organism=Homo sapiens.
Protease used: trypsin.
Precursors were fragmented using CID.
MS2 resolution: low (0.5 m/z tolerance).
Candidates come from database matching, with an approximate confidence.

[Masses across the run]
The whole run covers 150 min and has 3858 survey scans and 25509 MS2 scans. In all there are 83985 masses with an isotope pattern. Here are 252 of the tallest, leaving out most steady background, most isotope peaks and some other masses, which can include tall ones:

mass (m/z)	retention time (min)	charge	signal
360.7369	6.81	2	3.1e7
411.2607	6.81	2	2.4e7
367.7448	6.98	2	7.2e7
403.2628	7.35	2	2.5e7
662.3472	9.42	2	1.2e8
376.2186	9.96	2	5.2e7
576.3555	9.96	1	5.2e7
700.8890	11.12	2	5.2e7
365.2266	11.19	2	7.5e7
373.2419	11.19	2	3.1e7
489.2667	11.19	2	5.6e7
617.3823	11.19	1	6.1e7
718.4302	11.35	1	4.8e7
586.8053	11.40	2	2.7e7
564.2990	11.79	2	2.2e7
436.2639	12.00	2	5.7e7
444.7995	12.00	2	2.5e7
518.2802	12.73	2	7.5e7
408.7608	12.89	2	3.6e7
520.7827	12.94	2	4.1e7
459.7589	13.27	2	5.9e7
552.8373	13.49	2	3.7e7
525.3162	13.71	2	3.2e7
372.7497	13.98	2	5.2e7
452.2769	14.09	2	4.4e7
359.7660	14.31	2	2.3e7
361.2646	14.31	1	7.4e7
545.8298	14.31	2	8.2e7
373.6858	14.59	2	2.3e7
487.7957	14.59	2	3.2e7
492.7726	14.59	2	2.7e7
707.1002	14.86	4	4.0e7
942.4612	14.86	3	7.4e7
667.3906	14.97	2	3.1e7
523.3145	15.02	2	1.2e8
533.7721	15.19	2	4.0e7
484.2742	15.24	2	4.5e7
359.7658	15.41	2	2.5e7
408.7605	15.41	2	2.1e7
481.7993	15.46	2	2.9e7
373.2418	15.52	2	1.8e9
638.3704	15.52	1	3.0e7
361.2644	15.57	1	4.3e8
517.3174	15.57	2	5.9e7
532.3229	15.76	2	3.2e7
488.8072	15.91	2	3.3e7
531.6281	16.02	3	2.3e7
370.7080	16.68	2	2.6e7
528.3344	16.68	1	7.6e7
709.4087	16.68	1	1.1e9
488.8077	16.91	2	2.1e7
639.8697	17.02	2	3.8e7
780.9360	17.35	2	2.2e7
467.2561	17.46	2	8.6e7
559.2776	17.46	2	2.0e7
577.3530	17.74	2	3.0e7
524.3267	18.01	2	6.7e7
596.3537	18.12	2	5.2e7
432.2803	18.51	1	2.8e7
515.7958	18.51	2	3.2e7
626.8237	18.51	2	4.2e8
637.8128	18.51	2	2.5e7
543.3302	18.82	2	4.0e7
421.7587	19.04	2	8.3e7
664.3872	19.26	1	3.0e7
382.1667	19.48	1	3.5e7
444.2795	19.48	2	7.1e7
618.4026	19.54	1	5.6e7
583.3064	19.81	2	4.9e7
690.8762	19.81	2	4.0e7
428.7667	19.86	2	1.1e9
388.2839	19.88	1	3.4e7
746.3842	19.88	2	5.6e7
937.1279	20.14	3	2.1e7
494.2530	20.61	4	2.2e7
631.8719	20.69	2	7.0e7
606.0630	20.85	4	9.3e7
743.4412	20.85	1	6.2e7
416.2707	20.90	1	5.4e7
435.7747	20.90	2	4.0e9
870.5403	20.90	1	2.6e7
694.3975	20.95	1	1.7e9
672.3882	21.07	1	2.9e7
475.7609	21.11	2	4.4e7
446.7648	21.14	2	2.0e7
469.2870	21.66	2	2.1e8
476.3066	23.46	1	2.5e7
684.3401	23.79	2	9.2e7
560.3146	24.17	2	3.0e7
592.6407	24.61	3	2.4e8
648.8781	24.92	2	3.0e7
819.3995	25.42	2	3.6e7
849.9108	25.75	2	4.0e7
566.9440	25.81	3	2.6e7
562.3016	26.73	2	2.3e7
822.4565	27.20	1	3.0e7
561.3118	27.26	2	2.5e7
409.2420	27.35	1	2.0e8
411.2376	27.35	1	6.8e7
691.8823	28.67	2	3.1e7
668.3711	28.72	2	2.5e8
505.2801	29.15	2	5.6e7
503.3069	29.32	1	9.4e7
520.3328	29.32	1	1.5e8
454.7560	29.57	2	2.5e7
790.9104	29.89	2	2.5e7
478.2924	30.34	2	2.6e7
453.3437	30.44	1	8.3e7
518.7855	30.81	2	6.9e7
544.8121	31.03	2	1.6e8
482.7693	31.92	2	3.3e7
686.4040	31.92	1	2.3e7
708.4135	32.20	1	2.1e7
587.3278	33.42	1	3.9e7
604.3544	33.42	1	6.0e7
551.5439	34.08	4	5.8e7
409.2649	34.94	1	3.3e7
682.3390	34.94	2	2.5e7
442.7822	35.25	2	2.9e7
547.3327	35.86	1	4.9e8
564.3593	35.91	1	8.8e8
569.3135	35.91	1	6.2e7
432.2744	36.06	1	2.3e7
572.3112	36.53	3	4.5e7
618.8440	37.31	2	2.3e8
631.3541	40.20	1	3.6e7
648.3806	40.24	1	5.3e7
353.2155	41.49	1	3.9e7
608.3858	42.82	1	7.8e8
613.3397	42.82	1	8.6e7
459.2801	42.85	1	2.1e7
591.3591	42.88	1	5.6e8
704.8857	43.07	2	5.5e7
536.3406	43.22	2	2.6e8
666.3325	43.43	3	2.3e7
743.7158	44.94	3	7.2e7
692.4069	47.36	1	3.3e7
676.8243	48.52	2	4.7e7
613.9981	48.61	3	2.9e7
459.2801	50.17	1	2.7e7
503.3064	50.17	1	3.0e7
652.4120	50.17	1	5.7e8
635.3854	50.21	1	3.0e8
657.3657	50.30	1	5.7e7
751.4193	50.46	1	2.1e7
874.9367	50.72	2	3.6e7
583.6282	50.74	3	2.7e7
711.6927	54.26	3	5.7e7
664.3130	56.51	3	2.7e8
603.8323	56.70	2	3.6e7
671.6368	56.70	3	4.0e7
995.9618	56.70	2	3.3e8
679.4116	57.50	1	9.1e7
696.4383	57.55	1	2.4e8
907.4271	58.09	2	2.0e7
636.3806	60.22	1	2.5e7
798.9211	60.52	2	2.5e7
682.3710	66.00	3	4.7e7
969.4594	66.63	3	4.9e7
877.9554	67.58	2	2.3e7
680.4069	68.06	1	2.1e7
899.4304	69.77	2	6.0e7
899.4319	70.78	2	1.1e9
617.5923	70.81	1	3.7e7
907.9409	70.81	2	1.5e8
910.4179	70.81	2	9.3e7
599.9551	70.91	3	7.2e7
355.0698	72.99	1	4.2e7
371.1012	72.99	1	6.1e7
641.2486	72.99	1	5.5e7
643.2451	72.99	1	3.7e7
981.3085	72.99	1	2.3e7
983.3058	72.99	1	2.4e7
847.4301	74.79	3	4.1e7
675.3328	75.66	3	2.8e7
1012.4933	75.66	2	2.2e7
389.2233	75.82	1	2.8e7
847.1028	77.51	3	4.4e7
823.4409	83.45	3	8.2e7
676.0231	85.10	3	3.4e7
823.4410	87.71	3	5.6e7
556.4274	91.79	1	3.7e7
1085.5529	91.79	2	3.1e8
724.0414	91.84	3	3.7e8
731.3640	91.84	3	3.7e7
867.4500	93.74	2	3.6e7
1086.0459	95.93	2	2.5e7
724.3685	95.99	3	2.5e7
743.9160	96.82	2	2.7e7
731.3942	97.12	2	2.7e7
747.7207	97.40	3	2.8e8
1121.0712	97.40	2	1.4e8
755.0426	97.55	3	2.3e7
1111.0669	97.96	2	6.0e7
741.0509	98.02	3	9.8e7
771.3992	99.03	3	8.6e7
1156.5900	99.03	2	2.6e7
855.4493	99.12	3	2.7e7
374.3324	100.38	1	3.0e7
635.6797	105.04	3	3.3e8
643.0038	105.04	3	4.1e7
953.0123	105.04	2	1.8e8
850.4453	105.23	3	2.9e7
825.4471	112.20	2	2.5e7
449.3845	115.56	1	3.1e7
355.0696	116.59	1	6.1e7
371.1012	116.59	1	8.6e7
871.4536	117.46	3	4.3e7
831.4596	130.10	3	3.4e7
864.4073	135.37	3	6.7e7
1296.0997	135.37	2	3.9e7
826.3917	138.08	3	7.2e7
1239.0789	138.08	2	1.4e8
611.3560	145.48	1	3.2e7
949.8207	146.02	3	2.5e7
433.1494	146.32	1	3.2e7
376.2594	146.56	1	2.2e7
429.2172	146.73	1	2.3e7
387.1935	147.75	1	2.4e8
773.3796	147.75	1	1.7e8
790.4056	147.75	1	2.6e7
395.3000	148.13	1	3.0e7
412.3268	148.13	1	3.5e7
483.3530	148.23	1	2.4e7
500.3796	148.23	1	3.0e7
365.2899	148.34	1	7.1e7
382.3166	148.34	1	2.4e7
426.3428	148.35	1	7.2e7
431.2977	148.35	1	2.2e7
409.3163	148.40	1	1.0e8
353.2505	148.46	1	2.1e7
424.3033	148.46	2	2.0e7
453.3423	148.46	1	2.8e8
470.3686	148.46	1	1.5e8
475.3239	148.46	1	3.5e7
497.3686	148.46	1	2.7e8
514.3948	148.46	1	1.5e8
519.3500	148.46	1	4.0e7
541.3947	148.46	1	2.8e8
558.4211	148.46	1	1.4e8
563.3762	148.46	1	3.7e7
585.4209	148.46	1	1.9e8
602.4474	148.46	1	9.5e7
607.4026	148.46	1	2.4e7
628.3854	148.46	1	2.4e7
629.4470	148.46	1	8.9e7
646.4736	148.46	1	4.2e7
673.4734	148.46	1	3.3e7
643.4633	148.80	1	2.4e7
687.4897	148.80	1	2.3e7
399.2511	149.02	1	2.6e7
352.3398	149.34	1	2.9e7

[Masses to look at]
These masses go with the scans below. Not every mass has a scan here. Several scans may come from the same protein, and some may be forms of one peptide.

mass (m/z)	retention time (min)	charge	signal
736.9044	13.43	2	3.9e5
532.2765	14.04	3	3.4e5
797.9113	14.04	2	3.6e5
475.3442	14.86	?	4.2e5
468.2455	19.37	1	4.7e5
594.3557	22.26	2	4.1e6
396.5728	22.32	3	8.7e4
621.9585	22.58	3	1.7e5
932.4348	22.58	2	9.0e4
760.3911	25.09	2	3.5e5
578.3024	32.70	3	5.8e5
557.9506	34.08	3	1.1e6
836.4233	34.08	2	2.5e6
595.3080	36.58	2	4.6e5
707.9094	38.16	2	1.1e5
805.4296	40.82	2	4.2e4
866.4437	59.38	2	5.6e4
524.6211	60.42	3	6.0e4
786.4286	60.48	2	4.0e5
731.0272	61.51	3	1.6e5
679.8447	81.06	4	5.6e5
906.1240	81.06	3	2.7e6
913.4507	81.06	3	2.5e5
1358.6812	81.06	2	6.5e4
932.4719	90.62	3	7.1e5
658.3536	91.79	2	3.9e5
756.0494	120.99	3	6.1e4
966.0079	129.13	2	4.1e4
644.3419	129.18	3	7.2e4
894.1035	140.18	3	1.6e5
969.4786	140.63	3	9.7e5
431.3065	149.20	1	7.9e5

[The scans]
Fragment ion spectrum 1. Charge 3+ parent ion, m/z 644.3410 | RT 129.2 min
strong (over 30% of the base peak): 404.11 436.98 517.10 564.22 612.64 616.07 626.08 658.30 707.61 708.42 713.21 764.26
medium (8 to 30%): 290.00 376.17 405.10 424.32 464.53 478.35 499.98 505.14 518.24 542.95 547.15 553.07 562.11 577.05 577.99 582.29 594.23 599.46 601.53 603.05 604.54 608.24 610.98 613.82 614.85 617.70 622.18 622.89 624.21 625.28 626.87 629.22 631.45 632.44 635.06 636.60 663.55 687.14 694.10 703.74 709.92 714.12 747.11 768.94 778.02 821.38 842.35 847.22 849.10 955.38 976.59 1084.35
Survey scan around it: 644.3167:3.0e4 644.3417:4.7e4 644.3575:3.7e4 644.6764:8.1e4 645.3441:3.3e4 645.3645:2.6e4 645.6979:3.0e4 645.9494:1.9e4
Peptide candidates:
1. (+229.16)-IQLEEIEC(+57.02)AVLNDR, probability 99%
Protein: Aftiphilin (AFTPH, Q6ULP2)
Matched peaks:
290.00,y2
404.11,y3
517.10,y4
616.07,y5
687.14,y6
847.22,y7
424.32,y7(2+)
713.21,b4
842.35,b5
955.38,b6
1084.35,b7
542.95,b7(2+)
622.89,b8(2+)
658.30,b9(2+)
707.61,b10(2+)
764.26,b11(2+)
821.38,b12(2+)
405.10,y3 M+1
518.24,y4 M+1
714.12,b4 M+1

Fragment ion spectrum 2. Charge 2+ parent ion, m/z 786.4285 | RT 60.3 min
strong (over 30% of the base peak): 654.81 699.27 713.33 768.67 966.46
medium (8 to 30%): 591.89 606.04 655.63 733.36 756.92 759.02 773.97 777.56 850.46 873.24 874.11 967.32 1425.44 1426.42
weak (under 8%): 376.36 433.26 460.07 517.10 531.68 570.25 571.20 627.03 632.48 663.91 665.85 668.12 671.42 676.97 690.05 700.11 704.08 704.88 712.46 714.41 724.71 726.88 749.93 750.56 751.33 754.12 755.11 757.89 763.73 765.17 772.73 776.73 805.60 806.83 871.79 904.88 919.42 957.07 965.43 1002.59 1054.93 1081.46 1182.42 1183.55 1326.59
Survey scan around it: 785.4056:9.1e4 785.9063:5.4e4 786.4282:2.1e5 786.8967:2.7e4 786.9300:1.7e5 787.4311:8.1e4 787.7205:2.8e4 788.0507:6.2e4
Peptide candidates:
1. (+229.16)-LQVEPAVDTSGVQ, probability 99%
Protein: Filamin-A (FLNA, P21333)
Matched peaks:
606.04,y6
873.24,y9
570.25,b3
699.27,b4
966.46,b7
1081.46,b8
1182.42,b9
1326.59,b11
1425.44,b12
850.46,b6-NH3
671.42,a4
777.56,precursor-H2O(2+)
700.11,b4 M+1
874.11,y9 M+1
967.32,b7 M+1
1183.55,b9 M+1
1426.42,b12 M+1

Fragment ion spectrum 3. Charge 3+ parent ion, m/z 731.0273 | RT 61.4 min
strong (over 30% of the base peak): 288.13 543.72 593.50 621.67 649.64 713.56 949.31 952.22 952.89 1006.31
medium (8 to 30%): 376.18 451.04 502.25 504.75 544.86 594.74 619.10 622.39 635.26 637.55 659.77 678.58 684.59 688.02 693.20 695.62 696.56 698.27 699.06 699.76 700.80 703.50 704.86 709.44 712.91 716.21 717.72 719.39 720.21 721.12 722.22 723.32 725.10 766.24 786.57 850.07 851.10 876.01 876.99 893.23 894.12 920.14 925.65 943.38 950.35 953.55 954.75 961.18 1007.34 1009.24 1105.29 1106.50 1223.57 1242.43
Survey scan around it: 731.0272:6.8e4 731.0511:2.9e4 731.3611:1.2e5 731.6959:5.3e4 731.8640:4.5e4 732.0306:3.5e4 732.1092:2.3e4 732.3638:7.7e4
Peptide candidates:
1. (+229.16)-EAGEYAVHVLC(+57.02)NSEDIR, probability 99%
Protein: Filamin-A (FLNA, P21333)
Matched peaks:
288.13,y2
619.10,y5
893.23,y7
1006.31,y8
1242.43,y10
621.67,y10(2+)
949.31,b7
543.72,b8(2+)
593.50,b9(2+)
649.64,b10(2+)
952.22,b15(2+)
716.21,y6-NH3
943.38,b15-H2O(2+)
725.10,precursor-H2O(3+)
894.12,y7 M+1
950.35,b7 M+1
1007.34,y8 M+1

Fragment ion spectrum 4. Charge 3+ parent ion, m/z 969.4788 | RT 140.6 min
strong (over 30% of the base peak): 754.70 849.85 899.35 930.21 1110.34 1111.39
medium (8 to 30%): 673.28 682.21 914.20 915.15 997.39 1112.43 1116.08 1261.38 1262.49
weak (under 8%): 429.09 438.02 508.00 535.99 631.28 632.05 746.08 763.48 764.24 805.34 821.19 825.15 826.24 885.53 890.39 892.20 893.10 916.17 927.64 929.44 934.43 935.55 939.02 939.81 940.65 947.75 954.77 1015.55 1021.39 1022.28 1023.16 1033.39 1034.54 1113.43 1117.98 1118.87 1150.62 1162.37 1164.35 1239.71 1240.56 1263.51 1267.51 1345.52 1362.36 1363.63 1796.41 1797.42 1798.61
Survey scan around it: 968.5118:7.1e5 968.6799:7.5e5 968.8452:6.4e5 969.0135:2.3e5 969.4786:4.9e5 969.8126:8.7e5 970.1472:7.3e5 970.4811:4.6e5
Peptide candidates:
1. (+229.16)-EEGPYEVEVTYDGVPVPGSPFPLEA, probability 90%
Protein: Filamin-A (FLNA, P21333)
Matched peaks:
429.09,y4
673.28,y6
914.20,y9
1110.34,y11
934.43,b6
1033.39,b7
1162.37,b8
1261.38,b9
849.85,b13(2+)
899.35,b14(2+)
997.39,b16(2+)
682.21,y14-H2O(2+) or b10(2+)
915.15,y9 M+1
935.55,b6 M+1

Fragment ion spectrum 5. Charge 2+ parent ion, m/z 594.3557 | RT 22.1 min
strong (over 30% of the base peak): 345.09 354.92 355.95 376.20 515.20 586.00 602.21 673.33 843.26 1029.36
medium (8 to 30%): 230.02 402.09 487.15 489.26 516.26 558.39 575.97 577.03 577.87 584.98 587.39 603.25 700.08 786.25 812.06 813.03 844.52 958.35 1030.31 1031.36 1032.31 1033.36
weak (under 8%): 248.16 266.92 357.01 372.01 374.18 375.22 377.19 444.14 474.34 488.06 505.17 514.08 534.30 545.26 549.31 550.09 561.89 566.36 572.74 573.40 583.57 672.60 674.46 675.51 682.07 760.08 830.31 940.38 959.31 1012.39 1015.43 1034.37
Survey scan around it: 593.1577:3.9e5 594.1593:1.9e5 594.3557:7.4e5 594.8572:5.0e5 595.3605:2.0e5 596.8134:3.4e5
Peptide candidates:
1. (+229.16)-DGLAPEK(+229.16), probability 99%
Protein: Arginine/serine-rich coiled-coil protein 2 (RSRC2, Q7L4I2)
Matched peaks:
376.20,y1
505.17,y2
602.21,y3
673.33,y4
786.25,y5
843.26,y6
345.09,b1
402.09,b2
515.20,b3
374.18,a2
487.15,a3 or y2-H2O
377.19,y1 M+1
516.26,b3 M+1
603.25,y3 M+1
674.46,y4 M+1

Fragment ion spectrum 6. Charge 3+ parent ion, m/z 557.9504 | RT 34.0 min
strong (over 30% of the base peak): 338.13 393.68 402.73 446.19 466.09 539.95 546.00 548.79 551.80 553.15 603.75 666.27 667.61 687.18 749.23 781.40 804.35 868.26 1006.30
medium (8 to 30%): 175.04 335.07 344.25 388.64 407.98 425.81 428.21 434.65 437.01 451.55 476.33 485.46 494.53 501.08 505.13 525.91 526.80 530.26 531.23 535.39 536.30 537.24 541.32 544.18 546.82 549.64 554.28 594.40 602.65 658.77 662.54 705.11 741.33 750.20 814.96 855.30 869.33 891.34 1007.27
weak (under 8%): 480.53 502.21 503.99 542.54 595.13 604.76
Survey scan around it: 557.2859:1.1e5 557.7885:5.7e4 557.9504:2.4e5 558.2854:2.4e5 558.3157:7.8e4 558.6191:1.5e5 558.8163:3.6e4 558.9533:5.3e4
Peptide candidates:
1. (+229.16)-DSVSSVSDISQYR, probability 99%
Protein: Epidermal growth factor receptor kinase substrate 8 (EPS8, Q12929)
Matched peaks:
175.04,y1
338.13,y2
466.09,y3
553.15,y4
666.27,y5
781.40,y6
868.26,y7
434.65,y7(2+)
531.23,b3
705.11,b5
804.35,b6
402.73,b6(2+)
891.34,b7
446.19,b7(2+)
1006.30,b8
503.99,b8(2+)
603.75,b10(2+)
667.61,b11(2+)
749.23,b12(2+)
393.68,b6-H2O(2+)
658.77,b11-H2O(2+)
551.80,precursor-H2O(3+)
554.28,y4 M+1
869.33,y7 M+1
1007.27,b8 M+1

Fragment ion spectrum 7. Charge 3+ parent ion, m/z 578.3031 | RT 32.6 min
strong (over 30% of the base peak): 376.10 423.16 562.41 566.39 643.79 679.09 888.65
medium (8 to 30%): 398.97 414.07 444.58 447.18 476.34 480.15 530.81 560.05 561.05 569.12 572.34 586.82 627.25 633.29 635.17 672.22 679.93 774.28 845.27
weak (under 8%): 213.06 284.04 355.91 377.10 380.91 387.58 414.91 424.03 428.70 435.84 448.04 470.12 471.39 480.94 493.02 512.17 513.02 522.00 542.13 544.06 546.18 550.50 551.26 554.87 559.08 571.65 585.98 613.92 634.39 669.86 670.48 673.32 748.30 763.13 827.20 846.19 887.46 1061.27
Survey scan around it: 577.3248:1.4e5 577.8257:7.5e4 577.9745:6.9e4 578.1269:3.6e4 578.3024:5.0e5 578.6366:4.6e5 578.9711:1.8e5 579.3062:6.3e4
Peptide candidates:
1. (+229.16)-PANDFNPDADAK(+229.16), probability 99%
Protein: Annexin A6 (ANXA6, P08133)
Matched peaks:
376.10,y1
447.18,y2
562.41,y3
633.29,y4
748.30,y5
845.27,y6
423.16,y6(2+)
480.15,y7(2+)
512.17,b3
627.25,b4
774.28,b5
444.58,b6(2+)
643.79,b10(2+)
679.09,b11(2+)
414.07,y6-H2O(2+)
635.17,b10-H2O(2+) or b10-NH3(2+)
572.34,precursor-H2O(3+)
377.10,y1 M+1
448.04,y2 M+1
634.39,y4 M+1
846.19,y6 M+1

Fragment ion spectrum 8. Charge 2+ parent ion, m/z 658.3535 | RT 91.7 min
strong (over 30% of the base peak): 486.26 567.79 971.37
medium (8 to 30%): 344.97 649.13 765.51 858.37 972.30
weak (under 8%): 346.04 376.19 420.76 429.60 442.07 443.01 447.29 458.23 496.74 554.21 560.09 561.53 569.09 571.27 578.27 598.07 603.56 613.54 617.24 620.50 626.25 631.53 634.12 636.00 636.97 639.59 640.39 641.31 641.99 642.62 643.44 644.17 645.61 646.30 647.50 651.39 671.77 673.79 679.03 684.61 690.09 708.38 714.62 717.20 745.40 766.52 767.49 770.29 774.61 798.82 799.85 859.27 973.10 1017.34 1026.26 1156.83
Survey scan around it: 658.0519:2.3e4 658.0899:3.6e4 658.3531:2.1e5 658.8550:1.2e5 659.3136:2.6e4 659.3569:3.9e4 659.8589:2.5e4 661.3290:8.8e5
Peptide candidates:
1. (+229.16)-EVGETLLYY, probability 95%
Protein: NADPH--cytochrome P450 reductase (POR, P16435)
Matched peaks:
344.97,y2
571.27,y4
644.17,b4
745.40,b5
971.37,b7
626.25,b4-H2O
858.37,y7 or b6
649.13,precursor-H2O(2+)
972.30,b7 M+1

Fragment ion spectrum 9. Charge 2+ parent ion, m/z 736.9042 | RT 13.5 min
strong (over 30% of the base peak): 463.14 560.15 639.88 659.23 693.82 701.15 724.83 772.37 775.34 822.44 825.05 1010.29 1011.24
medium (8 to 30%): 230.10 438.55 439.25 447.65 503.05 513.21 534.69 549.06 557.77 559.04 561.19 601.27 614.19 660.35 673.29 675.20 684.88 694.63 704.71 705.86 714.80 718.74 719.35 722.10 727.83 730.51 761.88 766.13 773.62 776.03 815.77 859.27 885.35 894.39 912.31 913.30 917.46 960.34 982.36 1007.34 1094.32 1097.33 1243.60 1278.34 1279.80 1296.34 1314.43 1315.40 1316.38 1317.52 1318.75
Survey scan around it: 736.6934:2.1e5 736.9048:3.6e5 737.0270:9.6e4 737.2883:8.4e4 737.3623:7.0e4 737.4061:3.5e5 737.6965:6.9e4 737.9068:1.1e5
Peptide candidates:
1. (+229.16)-PGETSPPDSK(+229.16), probability 99%
Protein: Ankycorbin (RAI14, Q9P0K7)
Matched peaks:
463.14,y2
675.20,y4
772.37,y5
859.27,y6
960.34,y7
513.21,b3
614.19,b4
701.15,b5
1010.29,b8
1097.33,b9
560.15,y3-H2O
727.83,precursor-H2O(2+)
561.19,y3-H2O M+1
1011.24,b8 M+1

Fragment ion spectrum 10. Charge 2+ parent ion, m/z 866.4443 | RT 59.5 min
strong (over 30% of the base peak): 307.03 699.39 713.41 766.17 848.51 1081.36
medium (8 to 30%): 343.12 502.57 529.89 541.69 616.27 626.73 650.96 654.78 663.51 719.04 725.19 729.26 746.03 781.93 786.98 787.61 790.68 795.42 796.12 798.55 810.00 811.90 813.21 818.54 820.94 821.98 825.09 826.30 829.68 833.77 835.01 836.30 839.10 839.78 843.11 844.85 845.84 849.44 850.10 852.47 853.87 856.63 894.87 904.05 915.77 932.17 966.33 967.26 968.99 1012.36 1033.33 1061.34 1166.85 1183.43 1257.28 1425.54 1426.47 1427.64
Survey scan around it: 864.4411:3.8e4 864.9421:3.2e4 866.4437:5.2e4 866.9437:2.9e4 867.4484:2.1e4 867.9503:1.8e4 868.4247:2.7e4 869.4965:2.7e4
Compared with scan 2, the neutral mass is about 160.03 Da heavier. Recurring here: that scan's b4, b7, b8 and b12. Shifted by that mass: that scan's y6 to 766.17 (y7 here), y9 to 1033.33 (y10 here).
Peptide candidates:
1. (+229.16)-LQVEPAVDTSGVQC(+57.02), probability 55%
Protein: Filamin-A (FLNA, P21333), if the peptide is right
Matched peaks:
307.03,y2
650.96,y6
766.17,y7
1033.33,y10
343.12,b1
699.39,b4
966.33,b7
1081.36,b8
1425.54,b12
967.26,b7 M+1

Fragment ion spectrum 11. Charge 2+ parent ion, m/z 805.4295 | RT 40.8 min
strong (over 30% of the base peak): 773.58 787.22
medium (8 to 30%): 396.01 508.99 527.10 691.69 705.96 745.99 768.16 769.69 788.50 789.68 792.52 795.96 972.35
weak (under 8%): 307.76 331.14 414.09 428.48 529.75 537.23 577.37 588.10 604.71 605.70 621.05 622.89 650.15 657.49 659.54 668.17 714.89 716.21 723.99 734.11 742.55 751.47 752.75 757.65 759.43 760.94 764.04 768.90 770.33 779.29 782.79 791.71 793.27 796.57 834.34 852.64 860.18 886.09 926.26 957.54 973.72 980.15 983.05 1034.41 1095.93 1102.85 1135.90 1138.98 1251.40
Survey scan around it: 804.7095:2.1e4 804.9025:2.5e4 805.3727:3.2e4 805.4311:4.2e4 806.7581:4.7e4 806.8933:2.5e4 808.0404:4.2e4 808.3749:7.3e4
Peptide candidates: no confident match

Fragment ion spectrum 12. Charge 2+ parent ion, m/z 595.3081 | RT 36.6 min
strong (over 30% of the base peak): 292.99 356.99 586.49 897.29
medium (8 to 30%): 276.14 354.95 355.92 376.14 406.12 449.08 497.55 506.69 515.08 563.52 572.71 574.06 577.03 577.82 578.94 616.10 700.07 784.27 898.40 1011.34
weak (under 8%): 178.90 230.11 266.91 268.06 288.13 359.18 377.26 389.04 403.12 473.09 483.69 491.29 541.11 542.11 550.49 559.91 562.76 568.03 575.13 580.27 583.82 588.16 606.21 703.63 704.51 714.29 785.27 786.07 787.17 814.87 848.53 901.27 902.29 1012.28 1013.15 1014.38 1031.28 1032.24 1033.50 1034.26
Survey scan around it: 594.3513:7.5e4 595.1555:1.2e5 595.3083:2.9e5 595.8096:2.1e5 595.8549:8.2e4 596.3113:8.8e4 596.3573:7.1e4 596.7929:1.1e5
Peptide candidates:
1. (+229.16)-ENTPLLNC(+57.02), probability 98%
Protein: Ephrin-B2 (EFNB2, P52799)
Matched peaks:
178.90,y1
292.99,y2
406.12,y3
616.10,y5
359.18,b1
473.09,b2
574.06,b3
784.27,b5
897.29,b6
1011.34,b7
389.04,y3-NH3
700.07,y6-NH3
586.49,precursor-H2O(2+)
575.13,b3 M+1
785.27,b5 M+1
898.40,b6 M+1
1012.28,b7 M+1

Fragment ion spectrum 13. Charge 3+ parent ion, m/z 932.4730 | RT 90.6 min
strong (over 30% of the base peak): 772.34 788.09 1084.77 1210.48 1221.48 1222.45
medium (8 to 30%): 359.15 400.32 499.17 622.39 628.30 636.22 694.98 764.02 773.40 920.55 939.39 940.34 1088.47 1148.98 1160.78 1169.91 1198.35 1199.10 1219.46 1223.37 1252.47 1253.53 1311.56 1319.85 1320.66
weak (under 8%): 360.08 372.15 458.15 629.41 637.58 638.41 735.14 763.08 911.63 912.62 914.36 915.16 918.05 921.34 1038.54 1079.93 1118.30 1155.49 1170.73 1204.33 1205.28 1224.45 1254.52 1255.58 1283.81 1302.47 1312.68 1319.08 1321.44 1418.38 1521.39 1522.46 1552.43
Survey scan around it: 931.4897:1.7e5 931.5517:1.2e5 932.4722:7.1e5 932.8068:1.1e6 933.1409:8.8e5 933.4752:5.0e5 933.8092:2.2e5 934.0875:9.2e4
Peptide candidates: none found

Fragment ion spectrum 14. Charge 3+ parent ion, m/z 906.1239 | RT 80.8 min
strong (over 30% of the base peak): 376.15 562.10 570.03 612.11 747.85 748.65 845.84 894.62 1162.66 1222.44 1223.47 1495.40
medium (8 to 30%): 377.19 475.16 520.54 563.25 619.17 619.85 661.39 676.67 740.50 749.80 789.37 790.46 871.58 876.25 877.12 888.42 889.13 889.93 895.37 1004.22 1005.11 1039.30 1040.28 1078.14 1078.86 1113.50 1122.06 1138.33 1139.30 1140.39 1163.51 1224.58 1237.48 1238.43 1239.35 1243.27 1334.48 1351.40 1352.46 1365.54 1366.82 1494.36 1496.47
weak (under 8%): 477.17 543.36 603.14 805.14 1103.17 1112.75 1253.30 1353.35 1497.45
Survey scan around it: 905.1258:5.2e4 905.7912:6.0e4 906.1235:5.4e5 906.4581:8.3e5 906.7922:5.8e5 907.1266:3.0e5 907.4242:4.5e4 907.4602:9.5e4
Peptide candidates:
1. (+229.16)-DGSC(+57.02)GVAYVVQEPGDYEVSVK(+229.16), probability 99%
Protein: Filamin-A (FLNA, P21333)
Matched peaks:
376.15,y1
475.16,y2
562.10,y3
661.39,y4
477.17,y6(2+)
1222.44,y9
612.11,y9(2+)
1351.40,y10
676.67,y10(2+)
740.50,y11(2+)
805.14,b6
876.25,b7
1039.30,b8
1138.33,b9
1237.48,b10
619.17,b10(2+)
1365.54,b11
1494.36,b12
747.85,b12(2+)
1078.14,b18(2+)
377.19,y1 M+1
563.25,y3 M+1

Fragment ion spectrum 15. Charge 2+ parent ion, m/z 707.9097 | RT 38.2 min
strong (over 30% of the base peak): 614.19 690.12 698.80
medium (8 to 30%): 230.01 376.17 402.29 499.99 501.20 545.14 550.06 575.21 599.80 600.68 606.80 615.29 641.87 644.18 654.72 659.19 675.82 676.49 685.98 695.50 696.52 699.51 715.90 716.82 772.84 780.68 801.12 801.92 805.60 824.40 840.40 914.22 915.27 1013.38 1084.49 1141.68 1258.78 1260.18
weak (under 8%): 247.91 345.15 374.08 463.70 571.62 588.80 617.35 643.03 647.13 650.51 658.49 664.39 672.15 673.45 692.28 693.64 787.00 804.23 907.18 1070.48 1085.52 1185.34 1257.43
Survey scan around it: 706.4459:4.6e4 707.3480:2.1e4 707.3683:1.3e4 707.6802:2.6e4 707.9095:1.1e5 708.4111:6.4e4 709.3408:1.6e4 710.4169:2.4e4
Peptide candidates:
1. (+229.16)-TAVIPETEAVR, probability 99%
Protein: Bifunctional coenzyme A synthase (COASY, Q13057)
Matched peaks:
345.15,y3
575.21,y5
801.12,y7
914.22,y8
1013.38,y9
1084.49,y10
402.29,b2
501.20,b3
614.19,b4
840.40,b6
1070.48,b8
1141.68,b9
374.08,a2
698.80,precursor-H2O(2+)
615.29,b4 M+1
1085.52,y10 M+1

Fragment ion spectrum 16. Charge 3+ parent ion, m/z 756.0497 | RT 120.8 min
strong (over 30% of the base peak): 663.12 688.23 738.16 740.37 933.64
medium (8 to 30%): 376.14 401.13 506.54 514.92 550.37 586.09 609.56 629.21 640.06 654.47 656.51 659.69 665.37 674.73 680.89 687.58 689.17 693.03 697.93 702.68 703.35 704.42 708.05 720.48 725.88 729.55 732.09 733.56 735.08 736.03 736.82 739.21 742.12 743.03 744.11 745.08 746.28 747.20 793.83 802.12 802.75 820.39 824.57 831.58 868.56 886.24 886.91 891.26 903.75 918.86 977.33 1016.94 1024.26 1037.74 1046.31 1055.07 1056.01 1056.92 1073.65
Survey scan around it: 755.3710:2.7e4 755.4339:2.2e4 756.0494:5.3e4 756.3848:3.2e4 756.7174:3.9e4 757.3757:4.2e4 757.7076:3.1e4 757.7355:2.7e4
Peptide candidates:
1. (+229.16)-C(+57.02)APGVVGPAEADIDFDIIR, carrying a sodium ion in place of a proton (+21.982 Da) at an undetermined site, probability 40%
Protein: Filamin-A (FLNA, P21333), if the peptide is right
Matched peaks:
401.13,y3
663.12,y5
550.37,y9(2+)
903.75,y17(2+)
688.23,b12(2+)
745.08,b13(2+)
933.64,b16(2+)

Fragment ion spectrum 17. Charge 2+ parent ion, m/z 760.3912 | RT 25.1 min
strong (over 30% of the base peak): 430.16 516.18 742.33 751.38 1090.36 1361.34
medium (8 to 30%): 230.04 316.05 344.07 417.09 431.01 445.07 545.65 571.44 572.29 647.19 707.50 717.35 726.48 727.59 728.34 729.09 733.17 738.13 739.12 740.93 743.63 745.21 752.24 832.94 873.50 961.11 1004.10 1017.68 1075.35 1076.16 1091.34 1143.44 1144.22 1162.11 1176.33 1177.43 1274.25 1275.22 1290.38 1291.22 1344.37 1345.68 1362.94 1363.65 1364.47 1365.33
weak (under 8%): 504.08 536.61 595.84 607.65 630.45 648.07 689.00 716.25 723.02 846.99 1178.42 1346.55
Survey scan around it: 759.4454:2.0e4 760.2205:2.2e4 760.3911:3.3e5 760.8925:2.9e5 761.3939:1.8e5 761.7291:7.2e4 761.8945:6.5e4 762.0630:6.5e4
Peptide candidates:
1. (+229.16)-NTAMDAQEALAR, probability 99%
Protein: Arginine/serine-rich coiled-coil protein 2 (RSRC2, Q7L4I2)
Matched peaks:
430.16,y4
1075.35,y10
1176.33,y11
344.07,b1
445.07,b2
516.18,b3
647.19,b4
1090.36,b8
745.21,b5-NH3
1143.44,b9-H2O
316.05,a1
417.09,a2
751.38,precursor-H2O(2+)
431.01,y4 M+1
648.07,b4 M+1
1076.16,y10 M+1
1091.34,b8 M+1
1177.43,y11 M+1

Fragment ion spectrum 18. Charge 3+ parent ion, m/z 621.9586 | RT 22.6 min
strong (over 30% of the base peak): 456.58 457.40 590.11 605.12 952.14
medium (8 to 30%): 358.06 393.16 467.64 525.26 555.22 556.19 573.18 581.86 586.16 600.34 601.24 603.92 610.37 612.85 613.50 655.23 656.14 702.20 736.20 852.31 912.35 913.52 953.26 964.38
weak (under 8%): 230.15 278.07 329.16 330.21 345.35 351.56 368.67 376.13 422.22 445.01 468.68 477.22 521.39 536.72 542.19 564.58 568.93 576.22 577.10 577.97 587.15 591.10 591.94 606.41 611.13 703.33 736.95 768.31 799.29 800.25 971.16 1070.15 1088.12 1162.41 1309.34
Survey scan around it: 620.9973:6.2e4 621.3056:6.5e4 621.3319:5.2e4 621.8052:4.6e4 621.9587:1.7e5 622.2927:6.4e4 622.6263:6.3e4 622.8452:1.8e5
Peptide candidates:
1. (+229.16)-C(+57.02)SVC(+57.02)SEPIM(+15.99)PEPGR, probability 99%
Protein: Zyxin (ZYX, Q15942)
Matched peaks:
329.16,y3
555.22,y5
278.07,y5(2+)
702.20,y6
351.56,y6(2+)
912.35,y8
456.58,y8(2+)
521.39,y9(2+)
564.58,y10(2+)
477.22,b2
576.22,b3
736.20,b4
952.14,b6
525.26,b7(2+)
1162.41,b8
581.86,b8(2+)
1309.34,b9
655.23,b9(2+)
768.31,b11(2+)
573.18,b8-H2O(2+) or b8-NH3(2+)
556.19,y5 M+1
703.33,y6 M+1
913.52,y8 M+1
953.26,b6 M+1

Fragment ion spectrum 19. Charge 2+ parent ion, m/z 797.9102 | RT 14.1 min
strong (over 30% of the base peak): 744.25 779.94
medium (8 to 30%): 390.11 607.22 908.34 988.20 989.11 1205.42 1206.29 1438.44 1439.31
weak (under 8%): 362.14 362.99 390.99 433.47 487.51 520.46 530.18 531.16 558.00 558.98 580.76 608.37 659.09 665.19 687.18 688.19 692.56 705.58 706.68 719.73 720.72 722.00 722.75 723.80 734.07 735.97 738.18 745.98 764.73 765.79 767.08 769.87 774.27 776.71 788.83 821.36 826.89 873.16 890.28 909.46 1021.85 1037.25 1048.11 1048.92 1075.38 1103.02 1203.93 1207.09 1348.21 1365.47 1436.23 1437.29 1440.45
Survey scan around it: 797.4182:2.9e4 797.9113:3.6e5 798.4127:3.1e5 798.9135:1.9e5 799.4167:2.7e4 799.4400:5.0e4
Peptide candidates:
1. (+229.16)-C(+57.02)PAESVDSSGK(+229.16), probability 99%
Protein: Ankycorbin (RAI14, Q9P0K7)
Matched peaks:
607.22,y4
821.36,y6
908.34,y7
1037.25,y8
1205.42,y10
390.11,b1
558.00,b3
687.18,b4
774.27,b5
873.16,b6
988.20,b7
1075.38,b8
890.28,y7-H2O
362.14,a1
530.18,a3
659.09,a4
788.83,precursor-H2O(2+)
390.99,b1 M+1
558.98,b3 M+1
608.37,y4 M+1
688.19,b4 M+1
909.46,y7 M+1
989.11,b7 M+1
1206.29,y10 M+1

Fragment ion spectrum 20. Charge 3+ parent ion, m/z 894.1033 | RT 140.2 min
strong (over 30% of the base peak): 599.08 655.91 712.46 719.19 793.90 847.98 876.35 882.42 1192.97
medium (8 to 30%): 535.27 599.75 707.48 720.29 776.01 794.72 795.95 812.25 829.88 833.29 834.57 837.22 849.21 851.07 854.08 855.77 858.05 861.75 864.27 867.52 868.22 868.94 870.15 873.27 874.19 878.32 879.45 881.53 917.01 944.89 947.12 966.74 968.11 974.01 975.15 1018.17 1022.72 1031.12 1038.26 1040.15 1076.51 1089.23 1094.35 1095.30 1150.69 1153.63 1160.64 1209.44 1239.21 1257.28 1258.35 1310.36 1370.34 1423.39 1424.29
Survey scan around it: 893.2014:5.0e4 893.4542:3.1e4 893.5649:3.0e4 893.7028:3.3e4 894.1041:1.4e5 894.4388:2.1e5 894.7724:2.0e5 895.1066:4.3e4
Peptide candidates:
1. (+229.16)-LEGDDNPVQLIYFVEDQDGER, probability 90%
Protein: UPF0606 protein KIAA1549 (KIAA1549, Q9HCM3)
Matched peaks:
719.19,y6
1094.35,y9
855.77,y14(2+)
1076.51,y18(2+)
873.27,b6
655.91,b10(2+)
712.46,b11(2+)
793.90,b12(2+)
867.52,b13(2+)
917.01,b14(2+)
1160.64,b18(2+) or y20-H2O(2+)
720.29,y6 M+1
874.19,b6 M+1
1095.30,y9 M+1

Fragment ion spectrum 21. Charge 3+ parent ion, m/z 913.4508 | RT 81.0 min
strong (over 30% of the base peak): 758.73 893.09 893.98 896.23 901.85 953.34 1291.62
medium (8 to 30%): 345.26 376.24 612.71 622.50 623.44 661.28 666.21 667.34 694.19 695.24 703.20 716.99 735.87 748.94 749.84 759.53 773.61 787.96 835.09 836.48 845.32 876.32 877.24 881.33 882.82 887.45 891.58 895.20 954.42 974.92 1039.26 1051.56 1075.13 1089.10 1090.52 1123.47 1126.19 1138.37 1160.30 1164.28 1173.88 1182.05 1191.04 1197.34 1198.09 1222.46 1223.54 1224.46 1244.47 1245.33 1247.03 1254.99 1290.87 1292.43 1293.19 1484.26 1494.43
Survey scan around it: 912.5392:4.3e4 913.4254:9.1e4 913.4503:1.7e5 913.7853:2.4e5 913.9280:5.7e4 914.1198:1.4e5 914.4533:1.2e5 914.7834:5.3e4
Peptide candidates:
1. (+229.16)-DGSC(+57.02)GVAYVVQEPGDYEVSVK(+229.16) with a sodium ion in place of a proton (+21.982 Da) (unlocalised), probability 40%
Protein: Filamin-A (FLNA, P21333), if the peptide is right
Matched peaks:
376.24,y1
661.28,y4
1090.52,y7
1244.47,y9
1197.34,y20(2+)
345.26,b1
876.32,b7
1138.37,b9
1494.43,b12
882.82,b15(2+)
1089.10,b18(2+)
1182.05,b20(2+)
1123.47,b19-H2O(2+)
1039.26,b8 or b17(2+)
877.24,b7 M+1

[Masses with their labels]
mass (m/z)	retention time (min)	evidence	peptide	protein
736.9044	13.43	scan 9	(+229.16)-PGETSPPDSK(+229.16)	RAI14
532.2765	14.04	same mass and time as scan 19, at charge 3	(+229.16)-C(+57.02)PAESVDSSGK(+229.16)	RAI14
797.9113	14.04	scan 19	(+229.16)-C(+57.02)PAESVDSSGK(+229.16)	RAI14
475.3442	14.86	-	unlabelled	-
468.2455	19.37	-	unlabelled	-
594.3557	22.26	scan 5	(+229.16)-DGLAPEK(+229.16)	RSRC2
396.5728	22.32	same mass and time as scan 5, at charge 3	(+229.16)-DGLAPEK(+229.16)	RSRC2
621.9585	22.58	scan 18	(+229.16)-C(+57.02)SVC(+57.02)SEPIM(+15.99)PEPGR	ZYX
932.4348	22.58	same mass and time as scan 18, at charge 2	(+229.16)-C(+57.02)SVC(+57.02)SEPIM(+15.99)PEPGR	ZYX
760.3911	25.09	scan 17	(+229.16)-NTAMDAQEALAR	RSRC2
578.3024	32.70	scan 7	(+229.16)-PANDFNPDADAK(+229.16)	ANXA6
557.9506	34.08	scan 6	(+229.16)-DSVSSVSDISQYR	EPS8
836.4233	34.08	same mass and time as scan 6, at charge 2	(+229.16)-DSVSSVSDISQYR	EPS8
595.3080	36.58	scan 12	(+229.16)-ENTPLLNC(+57.02)	EFNB2
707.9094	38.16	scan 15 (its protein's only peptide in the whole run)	(+229.16)-TAVIPETEAVR	COASY (rests on one peptide)
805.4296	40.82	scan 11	unlabelled	-
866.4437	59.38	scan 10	(+229.16)-LQVEPAVDTSGVQC(+57.02) (uncertain)	FLNA, if the peptide is right
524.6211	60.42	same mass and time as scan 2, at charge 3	(+229.16)-LQVEPAVDTSGVQ	FLNA
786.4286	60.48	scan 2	(+229.16)-LQVEPAVDTSGVQ	FLNA
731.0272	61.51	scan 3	(+229.16)-EAGEYAVHVLC(+57.02)NSEDIR	FLNA
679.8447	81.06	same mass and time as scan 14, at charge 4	(+229.16)-DGSC(+57.02)GVAYVVQEPGDYEVSVK(+229.16)	FLNA
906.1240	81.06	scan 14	(+229.16)-DGSC(+57.02)GVAYVVQEPGDYEVSVK(+229.16)	FLNA
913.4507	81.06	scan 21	(+229.16)-DGSC(+57.02)GVAYVVQEPGDYEVSVK(+229.16) + a sodium ion in place of a proton (+21.982 Da) (site open) (only a guess)	FLNA, if the peptide is right
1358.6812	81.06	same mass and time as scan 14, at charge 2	(+229.16)-DGSC(+57.02)GVAYVVQEPGDYEVSVK(+229.16)	FLNA
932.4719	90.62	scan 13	unlabelled	-
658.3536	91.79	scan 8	(+229.16)-EVGETLLYY	POR
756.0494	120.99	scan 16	(+229.16)-C(+57.02)APGVVGPAEADIDFDIIR plus a sodium ion in place of a proton (+21.982 Da), site not determined (only a guess)	FLNA, if the peptide is right
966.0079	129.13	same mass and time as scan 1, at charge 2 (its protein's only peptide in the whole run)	(+229.16)-IQLEEIEC(+57.02)AVLNDR	AFTPH (rests on one peptide)
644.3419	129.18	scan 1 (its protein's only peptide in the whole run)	(+229.16)-IQLEEIEC(+57.02)AVLNDR	AFTPH (rests on one peptide)
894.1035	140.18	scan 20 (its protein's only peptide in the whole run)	(+229.16)-LEGDDNPVQLIYFVEDQDGER	KIAA1549 (rests on one peptide)
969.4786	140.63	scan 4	(+229.16)-EEGPYEVEVTYDGVPVPGSPFPLEA	FLNA
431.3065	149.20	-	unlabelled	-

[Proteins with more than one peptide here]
- Scans 2, 3, 4 and 14: 4 peptides of Filamin-A (FLNA, P21333). These scans cover residues 639-655, 1037-1061, 1247-1259 and 2290-2310 of its 2647 residues. Scans 10, 16 and 21 may belong here too.
- Scans 5 and 17: 2 peptides of Arginine/serine-rich coiled-coil protein 2 (RSRC2, Q7L4I2). These scans cover residues 9-15 and 230-241 of its 434 residues.
- Scans 9 and 19: 2 peptides of Ankycorbin (RAI14, Q9P0K7). These scans cover residues 110-120 and 401-410 of its 980 residues.